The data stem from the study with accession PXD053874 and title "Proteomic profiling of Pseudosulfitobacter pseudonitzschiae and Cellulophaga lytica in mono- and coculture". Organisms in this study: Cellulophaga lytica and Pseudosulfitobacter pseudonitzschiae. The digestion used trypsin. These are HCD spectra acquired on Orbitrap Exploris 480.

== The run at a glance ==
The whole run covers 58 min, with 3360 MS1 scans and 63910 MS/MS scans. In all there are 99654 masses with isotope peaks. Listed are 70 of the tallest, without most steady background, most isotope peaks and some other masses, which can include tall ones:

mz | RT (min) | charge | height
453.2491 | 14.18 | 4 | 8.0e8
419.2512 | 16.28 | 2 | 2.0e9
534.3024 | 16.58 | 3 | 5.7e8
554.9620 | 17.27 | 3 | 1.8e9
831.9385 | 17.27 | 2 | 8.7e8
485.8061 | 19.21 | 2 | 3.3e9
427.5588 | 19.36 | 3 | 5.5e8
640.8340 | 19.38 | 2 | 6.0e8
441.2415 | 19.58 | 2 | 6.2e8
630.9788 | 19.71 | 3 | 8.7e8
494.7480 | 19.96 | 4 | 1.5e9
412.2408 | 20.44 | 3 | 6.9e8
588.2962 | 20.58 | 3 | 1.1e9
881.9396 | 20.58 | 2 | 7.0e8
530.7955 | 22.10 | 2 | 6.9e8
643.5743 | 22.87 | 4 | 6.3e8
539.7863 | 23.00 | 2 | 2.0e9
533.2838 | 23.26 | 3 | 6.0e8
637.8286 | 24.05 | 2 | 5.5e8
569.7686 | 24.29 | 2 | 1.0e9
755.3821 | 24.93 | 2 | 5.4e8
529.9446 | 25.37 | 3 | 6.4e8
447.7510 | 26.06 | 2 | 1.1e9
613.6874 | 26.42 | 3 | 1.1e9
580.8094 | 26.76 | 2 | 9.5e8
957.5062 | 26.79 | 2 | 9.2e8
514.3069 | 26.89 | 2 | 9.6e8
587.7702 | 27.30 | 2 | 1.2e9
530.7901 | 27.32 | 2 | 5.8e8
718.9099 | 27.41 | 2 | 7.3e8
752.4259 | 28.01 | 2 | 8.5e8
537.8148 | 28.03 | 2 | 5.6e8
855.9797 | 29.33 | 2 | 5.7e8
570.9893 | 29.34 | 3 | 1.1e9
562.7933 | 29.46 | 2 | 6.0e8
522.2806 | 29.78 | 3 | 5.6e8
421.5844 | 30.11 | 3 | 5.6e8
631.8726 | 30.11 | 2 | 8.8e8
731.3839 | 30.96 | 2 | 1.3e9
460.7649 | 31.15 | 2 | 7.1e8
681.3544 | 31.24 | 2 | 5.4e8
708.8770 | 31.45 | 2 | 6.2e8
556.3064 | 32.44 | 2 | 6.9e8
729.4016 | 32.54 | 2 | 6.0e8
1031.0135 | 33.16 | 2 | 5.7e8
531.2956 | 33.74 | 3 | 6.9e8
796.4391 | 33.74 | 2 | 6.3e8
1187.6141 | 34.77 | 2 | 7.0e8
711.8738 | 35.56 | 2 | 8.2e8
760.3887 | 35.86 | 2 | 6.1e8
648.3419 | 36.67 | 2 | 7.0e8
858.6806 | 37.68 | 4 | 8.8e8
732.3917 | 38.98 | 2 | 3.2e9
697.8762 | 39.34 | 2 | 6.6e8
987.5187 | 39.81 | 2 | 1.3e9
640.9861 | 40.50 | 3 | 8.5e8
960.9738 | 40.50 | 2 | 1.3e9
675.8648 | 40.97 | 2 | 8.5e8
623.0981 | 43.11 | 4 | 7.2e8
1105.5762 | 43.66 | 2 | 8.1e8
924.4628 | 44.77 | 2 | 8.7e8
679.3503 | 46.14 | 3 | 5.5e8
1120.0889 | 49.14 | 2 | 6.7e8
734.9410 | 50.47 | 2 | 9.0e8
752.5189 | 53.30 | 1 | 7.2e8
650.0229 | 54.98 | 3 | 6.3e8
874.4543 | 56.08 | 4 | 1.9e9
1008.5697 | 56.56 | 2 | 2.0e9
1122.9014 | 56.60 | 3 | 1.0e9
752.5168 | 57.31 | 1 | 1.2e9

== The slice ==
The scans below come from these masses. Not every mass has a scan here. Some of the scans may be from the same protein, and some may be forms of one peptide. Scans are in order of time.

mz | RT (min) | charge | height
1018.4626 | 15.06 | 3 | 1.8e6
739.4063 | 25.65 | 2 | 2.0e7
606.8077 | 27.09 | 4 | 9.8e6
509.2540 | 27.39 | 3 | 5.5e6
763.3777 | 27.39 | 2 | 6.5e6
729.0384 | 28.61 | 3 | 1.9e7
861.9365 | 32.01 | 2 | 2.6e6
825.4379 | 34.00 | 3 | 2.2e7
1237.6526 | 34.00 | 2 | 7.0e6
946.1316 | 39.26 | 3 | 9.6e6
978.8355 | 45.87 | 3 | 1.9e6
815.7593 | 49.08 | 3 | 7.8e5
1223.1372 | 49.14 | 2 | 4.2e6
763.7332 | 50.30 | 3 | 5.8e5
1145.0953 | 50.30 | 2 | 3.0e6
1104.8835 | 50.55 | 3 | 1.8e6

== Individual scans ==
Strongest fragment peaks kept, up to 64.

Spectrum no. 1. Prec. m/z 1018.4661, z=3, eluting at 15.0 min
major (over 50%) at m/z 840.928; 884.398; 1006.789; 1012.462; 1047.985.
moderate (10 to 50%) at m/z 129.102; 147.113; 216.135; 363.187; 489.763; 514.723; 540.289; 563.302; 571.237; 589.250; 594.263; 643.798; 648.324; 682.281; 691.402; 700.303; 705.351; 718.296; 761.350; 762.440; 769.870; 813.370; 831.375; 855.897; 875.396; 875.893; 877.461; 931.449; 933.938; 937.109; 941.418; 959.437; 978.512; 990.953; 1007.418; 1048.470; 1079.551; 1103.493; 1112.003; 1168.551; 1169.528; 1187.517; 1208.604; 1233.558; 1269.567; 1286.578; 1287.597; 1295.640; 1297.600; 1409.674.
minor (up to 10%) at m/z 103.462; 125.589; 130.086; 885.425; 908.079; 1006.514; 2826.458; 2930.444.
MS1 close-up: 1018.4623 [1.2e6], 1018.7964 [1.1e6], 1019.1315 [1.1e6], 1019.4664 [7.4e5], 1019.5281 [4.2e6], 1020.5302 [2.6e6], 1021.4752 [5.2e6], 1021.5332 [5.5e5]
Fragment assignments: none made
Proposed peptides: no confident match

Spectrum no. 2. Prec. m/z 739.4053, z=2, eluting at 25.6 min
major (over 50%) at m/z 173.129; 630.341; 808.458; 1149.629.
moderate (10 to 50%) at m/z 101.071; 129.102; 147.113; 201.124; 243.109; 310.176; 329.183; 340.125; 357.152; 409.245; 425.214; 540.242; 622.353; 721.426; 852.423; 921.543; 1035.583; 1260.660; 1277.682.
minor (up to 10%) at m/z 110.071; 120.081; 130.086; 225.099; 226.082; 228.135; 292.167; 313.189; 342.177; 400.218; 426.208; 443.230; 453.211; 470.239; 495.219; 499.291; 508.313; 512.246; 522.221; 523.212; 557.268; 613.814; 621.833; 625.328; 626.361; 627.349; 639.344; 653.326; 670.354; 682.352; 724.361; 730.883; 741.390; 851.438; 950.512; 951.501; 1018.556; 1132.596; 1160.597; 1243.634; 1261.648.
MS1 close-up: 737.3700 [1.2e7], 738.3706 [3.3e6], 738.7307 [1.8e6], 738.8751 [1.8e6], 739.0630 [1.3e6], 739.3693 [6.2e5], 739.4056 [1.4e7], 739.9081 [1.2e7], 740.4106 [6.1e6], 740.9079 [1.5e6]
Fragment assignments: 101.07 -> immonium Q, 129.10 -> y1-H2O, 130.09 -> y1-NH3, 147.11 -> y1, 173.13 -> a2, 201.12 -> b2, 228.14 -> int. VQ, 243.11 -> int. QN, 292.17 -> y2-H2O, 310.18 -> y2, 313.19 -> int. VNV, 329.18 -> b3, 342.18 -> int. VQN, 357.15 -> int. QNN, 400.22 -> int. SVNV, 409.25 -> y3, 425.21 -> b4-H2O, 443.23 -> b4, 470.24 -> int. QNNL, 508.31 -> y4, 540.24 -> b5-NH3, 557.27 -> b5, 622.35 -> y5, 630.34 -> y11-H2O^2+, 639.34 -> y11^2+, 653.33 -> b6-NH3, 670.35 -> b6, 721.43 -> y6, 730.88 -> precursor-NH3^2+, 808.46 -> y7, 921.54 -> y8, 1018.56 -> y9-NH3, 1035.58 -> y9, 1132.60 -> y10-NH3, 1149.63 -> y10, 1260.66 -> y11-NH3, 1277.68 -> y11
Proposed peptides:
* TVQNNLSVNVVYK [0.99]

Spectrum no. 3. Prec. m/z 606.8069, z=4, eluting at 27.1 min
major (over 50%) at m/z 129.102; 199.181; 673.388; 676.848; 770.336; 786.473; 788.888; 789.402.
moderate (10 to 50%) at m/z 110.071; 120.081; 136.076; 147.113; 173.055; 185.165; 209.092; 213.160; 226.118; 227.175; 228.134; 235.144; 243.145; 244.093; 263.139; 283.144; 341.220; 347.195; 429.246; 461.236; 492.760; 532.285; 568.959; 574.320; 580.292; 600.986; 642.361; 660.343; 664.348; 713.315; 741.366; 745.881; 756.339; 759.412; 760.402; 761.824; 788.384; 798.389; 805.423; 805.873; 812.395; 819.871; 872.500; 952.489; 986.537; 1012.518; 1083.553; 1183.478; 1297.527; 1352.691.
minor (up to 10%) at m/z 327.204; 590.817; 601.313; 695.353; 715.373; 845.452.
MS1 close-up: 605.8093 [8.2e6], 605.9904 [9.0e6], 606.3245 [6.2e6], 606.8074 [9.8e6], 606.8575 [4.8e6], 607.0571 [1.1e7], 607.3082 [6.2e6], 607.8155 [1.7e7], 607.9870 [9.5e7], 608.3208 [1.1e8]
Fragment assignments: none made
Proposed peptides: no confident match

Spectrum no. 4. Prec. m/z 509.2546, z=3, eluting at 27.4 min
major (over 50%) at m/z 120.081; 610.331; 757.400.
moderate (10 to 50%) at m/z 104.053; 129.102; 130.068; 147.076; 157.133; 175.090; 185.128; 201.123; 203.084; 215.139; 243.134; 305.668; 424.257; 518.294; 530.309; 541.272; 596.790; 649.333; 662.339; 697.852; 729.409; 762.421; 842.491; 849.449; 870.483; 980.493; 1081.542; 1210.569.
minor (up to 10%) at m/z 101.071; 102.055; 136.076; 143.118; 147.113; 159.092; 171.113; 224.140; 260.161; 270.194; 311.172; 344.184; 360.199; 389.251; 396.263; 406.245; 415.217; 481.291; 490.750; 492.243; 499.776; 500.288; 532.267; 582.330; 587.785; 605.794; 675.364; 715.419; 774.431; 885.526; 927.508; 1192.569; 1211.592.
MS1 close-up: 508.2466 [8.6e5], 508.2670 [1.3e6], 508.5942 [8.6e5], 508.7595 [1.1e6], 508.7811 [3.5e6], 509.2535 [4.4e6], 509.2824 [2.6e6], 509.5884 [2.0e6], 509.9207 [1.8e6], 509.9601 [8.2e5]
Fragment assignments: 102.06 -> immonium E, 104.05 -> immonium M, 129.10 -> y1-H2O, 147.11 -> y1, 175.09 -> a2, 203.08 -> b2, 344.18 -> int. LET, 389.25 -> y3, 415.22 -> int. ALET, 490.75 -> y8^2+, 500.29 -> y4-H2O, 518.29 -> y4, 532.27 -> y9-H2O^2+, 541.27 -> y9^2+, 596.79 -> y10-H2O^2+, 605.79 -> y10^2+, 649.33 -> y5, 662.34 -> y11^2+, 697.85 -> y12^2+, 762.42 -> y6, 849.45 -> y7, 980.49 -> y8, 1081.54 -> y9, 1192.57 -> y10-H2O, 1210.57 -> y10
Proposed peptides:
* MALETMSIMENKK [0.99]

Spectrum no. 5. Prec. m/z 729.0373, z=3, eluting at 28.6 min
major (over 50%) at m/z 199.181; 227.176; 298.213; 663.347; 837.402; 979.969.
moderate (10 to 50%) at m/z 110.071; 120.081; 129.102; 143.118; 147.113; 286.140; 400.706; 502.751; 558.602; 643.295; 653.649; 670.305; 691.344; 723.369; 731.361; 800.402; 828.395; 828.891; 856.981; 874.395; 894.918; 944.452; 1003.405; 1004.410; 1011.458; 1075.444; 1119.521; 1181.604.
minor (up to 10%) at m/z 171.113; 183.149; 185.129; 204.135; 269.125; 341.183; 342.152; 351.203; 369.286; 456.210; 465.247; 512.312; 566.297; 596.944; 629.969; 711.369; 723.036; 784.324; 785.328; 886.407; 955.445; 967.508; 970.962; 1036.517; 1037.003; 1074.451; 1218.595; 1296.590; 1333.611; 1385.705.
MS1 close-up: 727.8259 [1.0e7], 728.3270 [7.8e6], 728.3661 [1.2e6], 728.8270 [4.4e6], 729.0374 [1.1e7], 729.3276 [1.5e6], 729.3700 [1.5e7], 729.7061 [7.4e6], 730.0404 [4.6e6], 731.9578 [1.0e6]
Fragment assignments: 129.10 -> y1-H2O, 147.11 -> y1, 199.18 -> a2, 227.18 -> b2, 653.65 -> y17^3+, 691.34 -> y12^2+, 723.04 -> precursor-H2O^3+, 723.37 -> precursor-NH3^3+, 970.96 -> y17-H2O^2+, 979.97 -> y17^2+, 1036.52 -> y18^2+, 1181.60 -> y10
Proposed peptides:
* ILGPYLM[Oxidation]EAMVM[Oxidation]LEEGKTK [0.25]
* ILGPYLM[Oxidation]EAM[Oxidation]VMLEEGKTK [0.05]

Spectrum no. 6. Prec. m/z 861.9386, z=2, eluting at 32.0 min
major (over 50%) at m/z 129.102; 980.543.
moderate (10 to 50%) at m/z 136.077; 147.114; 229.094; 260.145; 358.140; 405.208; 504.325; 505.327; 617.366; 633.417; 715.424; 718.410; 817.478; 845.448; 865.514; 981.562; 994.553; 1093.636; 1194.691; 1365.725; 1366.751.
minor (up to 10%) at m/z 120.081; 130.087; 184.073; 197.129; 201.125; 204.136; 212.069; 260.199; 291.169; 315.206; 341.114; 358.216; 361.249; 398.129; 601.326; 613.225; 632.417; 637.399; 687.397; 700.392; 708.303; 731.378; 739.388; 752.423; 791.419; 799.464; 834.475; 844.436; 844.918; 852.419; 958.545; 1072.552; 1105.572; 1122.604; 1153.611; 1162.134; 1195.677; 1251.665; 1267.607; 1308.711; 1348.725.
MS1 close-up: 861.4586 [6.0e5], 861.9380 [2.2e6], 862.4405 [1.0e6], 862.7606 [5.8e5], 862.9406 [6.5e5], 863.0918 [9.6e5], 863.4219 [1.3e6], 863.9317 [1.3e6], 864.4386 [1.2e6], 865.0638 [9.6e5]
Fragment assignments: 129.10 -> y1-H2O, 130.09 -> y1-NH3, 136.08 -> immonium Y, 147.11 -> y1, 201.13 -> int. VT, 204.14 -> y2, 212.07 -> b2-NH3, 229.09 -> b2, 291.17 -> y3, 341.11 -> b3-NH3, 358.14 -> b3, 398.13 -> b4-NH3, 405.21 -> y4, 613.23 -> b6-NH3, 617.37 -> y6, 700.39 -> y7-H2O, 718.41 -> y7, 739.39 -> y14-NH3^2+, 799.46 -> y8-H2O, 817.48 -> y8, 980.54 -> y9, 1093.64 -> y10, 1194.69 -> y11, 1308.71 -> y12, 1348.73 -> y13-NH3, 1365.73 -> y13
Proposed peptides:
* NNEGNTLYVTLVNSGK [0.99]

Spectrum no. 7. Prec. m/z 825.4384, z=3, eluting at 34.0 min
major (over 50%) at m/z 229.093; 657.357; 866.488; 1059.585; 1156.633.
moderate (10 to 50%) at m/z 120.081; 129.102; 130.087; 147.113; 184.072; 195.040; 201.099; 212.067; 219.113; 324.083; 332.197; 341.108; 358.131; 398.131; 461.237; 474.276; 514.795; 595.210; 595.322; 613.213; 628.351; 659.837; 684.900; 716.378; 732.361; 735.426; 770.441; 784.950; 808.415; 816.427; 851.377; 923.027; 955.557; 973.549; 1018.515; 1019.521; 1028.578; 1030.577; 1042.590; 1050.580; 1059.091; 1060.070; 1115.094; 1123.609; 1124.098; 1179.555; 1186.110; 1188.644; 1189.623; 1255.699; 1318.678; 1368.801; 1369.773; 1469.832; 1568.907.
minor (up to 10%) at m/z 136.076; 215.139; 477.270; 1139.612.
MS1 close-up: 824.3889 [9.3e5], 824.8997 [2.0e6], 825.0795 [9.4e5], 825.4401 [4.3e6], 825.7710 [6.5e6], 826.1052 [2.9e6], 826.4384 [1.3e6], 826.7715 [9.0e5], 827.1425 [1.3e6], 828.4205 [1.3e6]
Relative to scan 6, this peptide measures about 751.43 Da heavier. The peaks in common include that scan's b2, b3 and y1. Shifted by that mass: scan 6's y2 to 955.56 (y9 here), y3 to 1042.59 (y10 here), y4 to 1156.63 (y11 here), y6 to 1368.80 (y13 here), y7 to 1469.83 (y14 here).
Fragment assignments: 129.10 -> y1-H2O, 130.09 -> y1-NH3, 136.08 -> immonium Y, 147.11 -> y1, 201.10 -> a2, 212.07 -> b2-NH3, 215.14 -> int. TL, 229.09 -> b2, 341.11 -> b3-NH3, 358.13 -> b3, 398.13 -> b4-NH3, 461.24 -> y4, 477.27 -> int. TLYV, 613.21 -> b6-NH3, 628.35 -> y12^2+, 657.36 -> y6, 684.90 -> y13^2+, 735.43 -> y14^2+, 770.44 -> y7, 784.95 -> y15^2+, 866.49 -> y16^2+, 923.03 -> y17^2+, 955.56 -> y9, 973.55 -> y18^2+, 1030.58 -> y19^2+, 1042.59 -> y10, 1050.58 -> y20-NH3^2+, 1059.09 -> y20^2+, 1059.59 -> y20^2+ M+1, 1115.09 -> y21-NH3^2+, 1123.61 -> y21^2+, 1139.61 -> y11-NH3, 1156.63 -> y11, 1255.70 -> y12, 1318.68 -> b12, 1368.80 -> y13, 1469.83 -> y14, 1568.91 -> y15
Proposed peptides:
* NNEGNTLYVTLVNSGKLPVGQEK [0.99]

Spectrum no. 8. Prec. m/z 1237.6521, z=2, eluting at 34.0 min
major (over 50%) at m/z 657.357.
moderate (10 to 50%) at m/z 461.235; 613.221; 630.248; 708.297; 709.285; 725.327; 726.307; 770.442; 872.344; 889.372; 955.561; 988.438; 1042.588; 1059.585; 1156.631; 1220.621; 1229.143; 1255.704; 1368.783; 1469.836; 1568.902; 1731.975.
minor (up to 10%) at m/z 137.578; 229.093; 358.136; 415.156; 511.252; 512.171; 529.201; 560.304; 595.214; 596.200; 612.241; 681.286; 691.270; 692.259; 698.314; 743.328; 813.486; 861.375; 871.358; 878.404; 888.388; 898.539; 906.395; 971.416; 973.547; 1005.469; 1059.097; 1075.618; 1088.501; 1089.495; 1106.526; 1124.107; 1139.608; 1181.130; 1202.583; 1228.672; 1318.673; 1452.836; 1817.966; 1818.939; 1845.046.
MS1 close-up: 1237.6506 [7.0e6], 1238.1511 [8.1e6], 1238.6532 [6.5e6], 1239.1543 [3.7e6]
The same neutral mass as scan 7, in a different charge state and at about the same time. Recurring here: scan 7's y10, y11, y12, y13, y14, y15, y18^2+ and y20^2+.
Fragment assignments: 229.09 -> b2, 358.14 -> b3, 415.16 -> b4, 461.24 -> y4, 511.25 -> int. PVGQE, 512.17 -> b5-NH3, 529.20 -> b5, 560.30 -> y5, 612.24 -> b6-H2O, 613.22 -> b6-NH3, 630.25 -> b6, 657.36 -> y6, 725.33 -> b7-H2O, 726.31 -> b7-NH3, 743.33 -> b7, 770.44 -> y7, 878.40 -> a8, 888.39 -> b8-H2O, 889.37 -> b8-NH3, 898.54 -> y8, 906.40 -> b8, 955.56 -> y9, 973.55 -> y18^2+, 988.44 -> b9-NH3, 1005.47 -> b9, 1042.59 -> y10, 1059.10 -> y20^2+, 1088.50 -> b10-H2O, 1089.50 -> b10-NH3, 1106.53 -> b10, 1139.61 -> y11-NH3, 1156.63 -> y11, 1202.58 -> b11-NH3, 1229.14 -> precursor-NH3^2+, 1255.70 -> y12, 1318.67 -> b12, 1368.78 -> y13, 1469.84 -> y14, 1568.90 -> y15, 1731.98 -> y16, 1845.05 -> y17
Proposed peptides:
* NNEGNTLYVTLVNSGKLPVGQEK [0.99]

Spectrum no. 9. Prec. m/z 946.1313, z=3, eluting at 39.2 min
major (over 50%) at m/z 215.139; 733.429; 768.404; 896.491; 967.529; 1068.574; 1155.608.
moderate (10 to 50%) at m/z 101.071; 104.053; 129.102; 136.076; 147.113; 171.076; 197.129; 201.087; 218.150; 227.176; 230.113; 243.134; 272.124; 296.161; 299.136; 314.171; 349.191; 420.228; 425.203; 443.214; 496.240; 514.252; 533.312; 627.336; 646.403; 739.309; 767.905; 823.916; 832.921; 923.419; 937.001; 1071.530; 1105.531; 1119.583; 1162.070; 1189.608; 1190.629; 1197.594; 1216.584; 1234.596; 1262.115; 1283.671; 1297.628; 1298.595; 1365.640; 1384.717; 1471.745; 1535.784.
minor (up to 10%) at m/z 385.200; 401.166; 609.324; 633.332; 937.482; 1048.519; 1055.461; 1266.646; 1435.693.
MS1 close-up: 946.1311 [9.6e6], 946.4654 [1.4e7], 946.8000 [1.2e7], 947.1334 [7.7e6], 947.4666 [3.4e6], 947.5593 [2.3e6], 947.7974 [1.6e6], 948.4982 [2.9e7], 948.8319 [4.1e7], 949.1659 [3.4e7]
Fragment assignments: 101.07 -> immonium Q, 104.05 -> immonium M, 129.10 -> y1-H2O, 136.08 -> immonium Y, 147.11 -> y1, 201.09 -> int. AE, 215.14 -> a2, 218.15 -> y2, 227.18 -> int. LL, 230.11 -> int. TQ, 243.13 -> b2, 272.12 -> int. AEA, 296.16 -> b3-H2O, 314.17 -> b3, 349.19 -> y3, 420.23 -> y4, 425.20 -> b4-H2O, 443.21 -> b4, 496.24 -> b5-H2O, 514.25 -> b5, 533.31 -> y5, 609.32 -> b6-H2O, 627.34 -> b6, 633.33 -> y12-H2O^2+, 646.40 -> y6, 733.43 -> y7, 896.49 -> y8, 967.53 -> y9, 1068.57 -> y10, 1071.53 -> b10, 1105.53 -> y20^2+, 1155.61 -> y11, 1162.07 -> y21^2+, 1197.59 -> y22^2+, 1216.58 -> b11-H2O, 1234.60 -> b11, 1262.12 -> y23^2+, 1266.65 -> y12-NH3, 1283.67 -> y12, 1297.63 -> y24^2+, 1365.64 -> b12, 1384.72 -> y13, 1471.75 -> y14
Proposed peptides:
* EIAEALNSDKYMSTQSTAYSLLAMAK [0.99]

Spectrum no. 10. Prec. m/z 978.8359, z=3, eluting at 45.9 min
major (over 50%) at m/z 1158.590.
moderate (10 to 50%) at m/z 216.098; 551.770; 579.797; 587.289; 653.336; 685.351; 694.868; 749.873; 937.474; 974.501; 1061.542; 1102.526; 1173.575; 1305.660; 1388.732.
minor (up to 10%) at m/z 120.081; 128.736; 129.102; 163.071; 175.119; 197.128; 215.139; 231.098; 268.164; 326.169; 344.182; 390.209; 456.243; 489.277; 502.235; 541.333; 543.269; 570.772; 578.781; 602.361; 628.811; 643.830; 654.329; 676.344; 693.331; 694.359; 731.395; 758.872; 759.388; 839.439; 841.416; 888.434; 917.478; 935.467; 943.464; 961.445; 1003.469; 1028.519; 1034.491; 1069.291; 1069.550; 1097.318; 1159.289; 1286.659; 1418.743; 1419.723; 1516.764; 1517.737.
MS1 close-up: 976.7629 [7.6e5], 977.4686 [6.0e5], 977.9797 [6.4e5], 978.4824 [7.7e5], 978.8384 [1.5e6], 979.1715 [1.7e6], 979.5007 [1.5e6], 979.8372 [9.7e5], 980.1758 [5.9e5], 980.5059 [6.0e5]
Fragment assignments: 120.08 -> immonium F, 175.12 -> y1, 197.13 -> int. LT-H2O, 215.14 -> int. LT, 216.10 -> b2, 231.10 -> int. TE, 326.17 -> int. LTE-H2O, 344.18 -> int. LTE, 390.21 -> y3, 456.24 -> int. EIVN, 489.28 -> y4, 502.24 -> b9^2+, 543.27 -> b10-NH3^2+, 551.77 -> b10^2+, 578.78 -> b11-NH3^2+, 579.80 -> y10^2+, 587.29 -> b11^2+, 602.36 -> y5, 643.83 -> b12^2+, 653.34 -> y11^2+, 685.35 -> b13-H2O^2+, 694.36 -> b13^2+, 731.40 -> y6, 749.87 -> b14-H2O^2+, 758.87 -> b14^2+, 759.39 -> b7, 888.43 -> b8, 917.48 -> y7, 937.47 -> b17^2+, 974.50 -> y8, 1003.47 -> b9, 1061.54 -> y9, 1102.53 -> b10, 1158.59 -> y10, 1173.58 -> b11, 1286.66 -> b12, 1305.66 -> y11, 1418.74 -> y12, 1516.76 -> b14
Proposed peptides:
* NTTNSKIEDVALTEIFPSGWEIVNTR [0.99]

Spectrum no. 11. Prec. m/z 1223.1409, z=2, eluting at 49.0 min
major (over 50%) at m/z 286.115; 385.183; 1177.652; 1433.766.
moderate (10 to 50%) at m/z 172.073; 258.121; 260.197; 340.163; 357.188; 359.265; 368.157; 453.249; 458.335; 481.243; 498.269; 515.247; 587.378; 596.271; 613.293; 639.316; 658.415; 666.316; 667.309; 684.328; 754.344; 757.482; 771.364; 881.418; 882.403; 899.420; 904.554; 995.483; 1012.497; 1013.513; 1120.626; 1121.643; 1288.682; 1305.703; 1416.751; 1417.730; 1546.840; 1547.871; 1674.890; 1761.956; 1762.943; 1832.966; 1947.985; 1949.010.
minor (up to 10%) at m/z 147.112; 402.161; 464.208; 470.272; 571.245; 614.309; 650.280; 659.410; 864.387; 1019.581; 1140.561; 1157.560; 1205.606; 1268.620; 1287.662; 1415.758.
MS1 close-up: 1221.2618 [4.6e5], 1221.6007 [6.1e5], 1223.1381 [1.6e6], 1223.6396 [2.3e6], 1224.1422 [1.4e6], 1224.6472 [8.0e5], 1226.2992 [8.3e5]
Fragment assignments: 147.11 -> y1, 172.07 -> b2, 258.12 -> a3, 260.20 -> y2, 286.12 -> b3, 357.19 -> a4, 359.27 -> y3, 368.16 -> b4-NH3, 385.18 -> b4, 402.16 -> int. DASQ, 458.34 -> y4, 470.27 -> a5, 481.24 -> b5-NH3, 498.27 -> b5, 587.38 -> y5, 596.27 -> b6-NH3, 613.29 -> b6, 658.42 -> y6, 666.32 -> b7-H2O, 667.31 -> b7-NH3, 684.33 -> b7, 754.34 -> b8-NH3, 757.48 -> y7, 771.36 -> b8, 881.42 -> b9-H2O, 882.40 -> b9-NH3, 899.42 -> b9, 904.55 -> y8, 995.48 -> b10-NH3, 1012.50 -> b10, 1019.58 -> y9, 1120.63 -> y10, 1140.56 -> b11, 1177.65 -> y11, 1268.62 -> b12, 1288.68 -> y12-NH3, 1305.70 -> y12, 1415.76 -> y13-H2O, 1416.75 -> y13-NH3, 1433.77 -> y13, 1546.84 -> y14, 1674.89 -> y15, 1761.96 -> y16, 1832.97 -> y17, 1947.99 -> y18
Proposed peptides:
* NGNVIDASQIQQGTDFVAEVVLK [0.99]

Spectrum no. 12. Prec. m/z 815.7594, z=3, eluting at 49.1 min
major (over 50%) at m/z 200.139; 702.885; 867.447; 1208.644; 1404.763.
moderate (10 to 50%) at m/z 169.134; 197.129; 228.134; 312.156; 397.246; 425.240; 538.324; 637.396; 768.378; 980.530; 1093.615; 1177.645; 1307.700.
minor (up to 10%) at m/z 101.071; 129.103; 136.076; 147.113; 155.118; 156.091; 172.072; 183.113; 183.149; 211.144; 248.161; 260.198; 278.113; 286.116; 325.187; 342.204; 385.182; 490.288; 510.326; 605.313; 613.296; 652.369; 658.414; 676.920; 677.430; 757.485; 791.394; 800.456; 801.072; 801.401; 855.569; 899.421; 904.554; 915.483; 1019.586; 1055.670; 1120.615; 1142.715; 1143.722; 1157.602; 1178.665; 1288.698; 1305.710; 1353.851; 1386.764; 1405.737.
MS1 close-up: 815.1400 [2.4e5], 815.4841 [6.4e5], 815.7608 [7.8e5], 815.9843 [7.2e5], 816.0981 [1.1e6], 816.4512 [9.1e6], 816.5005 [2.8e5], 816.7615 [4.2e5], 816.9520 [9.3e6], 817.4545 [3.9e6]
The same neutral mass as scan 11, at another charge and at about the same time. The peaks in common include scan 11's y1, y2, y6, y7, y8, y9, y11 and y12.
Fragment assignments: 101.07 -> immonium Q, 129.10 -> y1-H2O, 147.11 -> y1, 172.07 -> b2, 260.20 -> y2, 286.12 -> b3, 385.18 -> b4, 613.30 -> b6, 658.41 -> y6, 757.49 -> y7, 899.42 -> b9, 904.55 -> y8, 1019.59 -> y9, 1157.60 -> y22-NH3^2+, 1177.65 -> y11, 1305.71 -> y12
Proposed peptides:
* NGNVIDASQIQQGTDFVAEVVLK [0.90]
Probably mixed in: NLPVDLLVYDLETK (2+, m/z 816.45): 228.13 -> b2, 248.16 -> y2, 325.19 -> b3, 490.29 -> y4, 605.31 -> y5, 652.37 -> b6, 768.38 -> y6, 867.45 -> y7, 980.53 -> y8, 1093.62 -> y9, 1208.64 -> y10, 1404.76 -> y12

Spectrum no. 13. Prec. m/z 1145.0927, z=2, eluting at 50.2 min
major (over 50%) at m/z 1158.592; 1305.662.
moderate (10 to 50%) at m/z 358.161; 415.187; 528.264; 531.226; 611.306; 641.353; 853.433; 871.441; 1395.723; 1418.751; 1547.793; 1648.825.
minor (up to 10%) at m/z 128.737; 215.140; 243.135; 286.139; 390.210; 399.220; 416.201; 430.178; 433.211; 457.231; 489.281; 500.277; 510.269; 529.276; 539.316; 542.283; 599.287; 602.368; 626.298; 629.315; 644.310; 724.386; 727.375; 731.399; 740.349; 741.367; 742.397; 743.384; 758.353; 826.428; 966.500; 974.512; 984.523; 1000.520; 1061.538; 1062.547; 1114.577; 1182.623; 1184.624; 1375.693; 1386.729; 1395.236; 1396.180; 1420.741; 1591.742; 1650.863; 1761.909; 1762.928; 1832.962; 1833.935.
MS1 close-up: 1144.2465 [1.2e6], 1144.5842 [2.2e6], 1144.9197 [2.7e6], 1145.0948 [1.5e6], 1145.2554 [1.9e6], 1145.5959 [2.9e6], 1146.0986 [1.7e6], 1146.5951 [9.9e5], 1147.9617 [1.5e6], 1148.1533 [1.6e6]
Relative to scan 10, the neutral mass is about 645.32 Da lighter. Recurring here: scan 10's y4, y5, y6, y8, y9, y10, y11 and y12. Moved by the same mass: scan 10's b9 to 358.16 (b3 here), b11 to 528.26 (b5 here), b12 to 641.35 (b6 here), b14 to 871.44 (b8 here).
Fragment assignments: 215.14 -> a2, 243.14 -> b2, 358.16 -> b3, 390.21 -> y3, 457.23 -> b4, 489.28 -> y4, 528.26 -> b5, 602.37 -> y5, 641.35 -> b6, 724.39 -> b7-H2O, 731.40 -> y6, 742.40 -> b7, 853.43 -> b8-H2O, 871.44 -> b8, 966.50 -> y17^2+, 974.51 -> y8, 984.52 -> b9, 1061.54 -> y9, 1158.59 -> y10, 1305.66 -> y11, 1418.75 -> y12, 1547.79 -> y13, 1648.83 -> y14, 1761.91 -> y15, 1832.96 -> y16
Proposed peptides:
* IEDVALTEIFPSGWEIVNTR [0.99]
Probably mixed in: TPSNMLPLGTVAPSFTLLDTTTNTMVSLENHK (3+, m/z 1144.25): 286.14 -> b3, 531.23 -> b5, 644.31 -> b6, 727.38 -> y6, 1182.62 -> b12

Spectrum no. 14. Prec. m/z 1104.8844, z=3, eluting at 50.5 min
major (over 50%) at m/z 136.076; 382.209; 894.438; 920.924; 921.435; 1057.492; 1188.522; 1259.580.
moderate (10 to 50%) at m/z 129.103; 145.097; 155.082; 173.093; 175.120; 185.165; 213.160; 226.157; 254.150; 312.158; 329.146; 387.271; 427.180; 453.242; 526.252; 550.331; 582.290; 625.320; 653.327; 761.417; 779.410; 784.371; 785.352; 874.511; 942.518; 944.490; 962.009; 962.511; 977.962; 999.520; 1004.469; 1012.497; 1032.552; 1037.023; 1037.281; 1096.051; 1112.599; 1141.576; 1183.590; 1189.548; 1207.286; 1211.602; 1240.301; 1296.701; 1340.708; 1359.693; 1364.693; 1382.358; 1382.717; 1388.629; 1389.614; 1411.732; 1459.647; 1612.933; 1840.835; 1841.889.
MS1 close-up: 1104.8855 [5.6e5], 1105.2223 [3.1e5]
Fragment assignments: 136.08 -> immonium Y, 155.08 -> int. PG, 175.12 -> y1, 185.17 -> a2, 213.16 -> b2, 254.15 -> int. PGV, 329.15 -> int. QAE, 382.21 -> int. PGVQ, 387.27 -> y3, 453.24 -> int. PGVQA, 550.33 -> y4, 582.29 -> int. PGVQAE, 761.42 -> b7, 779.41 -> y6, 785.35 -> y13-H2O^2+, 874.51 -> b8, 894.44 -> y7, 920.92 -> y16^2+, 1032.55 -> b10, 1057.49 -> y8, 1188.52 -> y9, 1259.58 -> y10, 1340.71 -> b12-H2O, 1388.63 -> y11, 1459.65 -> y12, 1840.84 -> y16
Proposed peptides:
* VLLNASYLGTYYLPGVQAEAMYDNDYLVR with an M+1 precursor [0.99]

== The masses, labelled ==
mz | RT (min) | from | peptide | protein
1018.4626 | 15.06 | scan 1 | no label | -
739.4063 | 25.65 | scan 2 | TVQNNLSVNVVYK | Alpha-2-macroglobulin domain protein (F0RFK4)
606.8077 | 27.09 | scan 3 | no label | -
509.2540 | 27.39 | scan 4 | MALETMSIMENKK | Alpha-2-macroglobulin domain protein (F0RFK4)
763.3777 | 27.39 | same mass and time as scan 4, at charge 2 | MALETMSIMENKK | Alpha-2-macroglobulin domain protein (F0RFK4)
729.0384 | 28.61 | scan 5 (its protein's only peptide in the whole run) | ILGPYLM[Oxidation]EAMVM[Oxidation]LEEGKTK (only a guess) | enoyl-CoA hydratase (A0A073IYA0), if the peptide is right (rests on one peptide)
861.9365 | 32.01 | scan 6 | NNEGNTLYVTLVNSGK | Alpha-2-macroglobulin domain protein (F0RFK4)
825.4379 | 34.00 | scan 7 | NNEGNTLYVTLVNSGKLPVGQEK | Alpha-2-macroglobulin domain protein (F0RFK4)
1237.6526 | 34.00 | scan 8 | NNEGNTLYVTLVNSGKLPVGQEK | Alpha-2-macroglobulin domain protein (F0RFK4)
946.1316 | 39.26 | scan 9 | EIAEALNSDKYMSTQSTAYSLLAMAK | Alpha-2-macroglobulin domain protein (F0RFK4)
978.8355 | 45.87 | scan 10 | NTTNSKIEDVALTEIFPSGWEIVNTR | Alpha-2-macroglobulin domain protein (F0RFK4)
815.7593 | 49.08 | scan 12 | NGNVIDASQIQQGTDFVAEVVLK | Alpha-2-macroglobulin domain protein (F0RFK4)
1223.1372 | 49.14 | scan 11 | NGNVIDASQIQQGTDFVAEVVLK | Alpha-2-macroglobulin domain protein (F0RFK4)
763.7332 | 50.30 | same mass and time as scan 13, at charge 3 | IEDVALTEIFPSGWEIVNTR | Alpha-2-macroglobulin domain protein (F0RFK4)
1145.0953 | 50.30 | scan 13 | IEDVALTEIFPSGWEIVNTR | Alpha-2-macroglobulin domain protein (F0RFK4)
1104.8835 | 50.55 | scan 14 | VLLNASYLGTYYLPGVQAEAMYDNDYLVR with an M+1 precursor | Alpha-2-macroglobulin domain protein (F0RFK4)

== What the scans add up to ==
- Scans 2, 4, 6, 7, 8, 9, 10, 11, 12, 13 and 14: 9 peptides of Alpha-2-macroglobulin domain protein (Celly_1124, F0RFK4). These scans cover residues 1582-1594, 1602-1627, 1674-1709, 1712-1760 and 1798-1826 of its 1836 residues.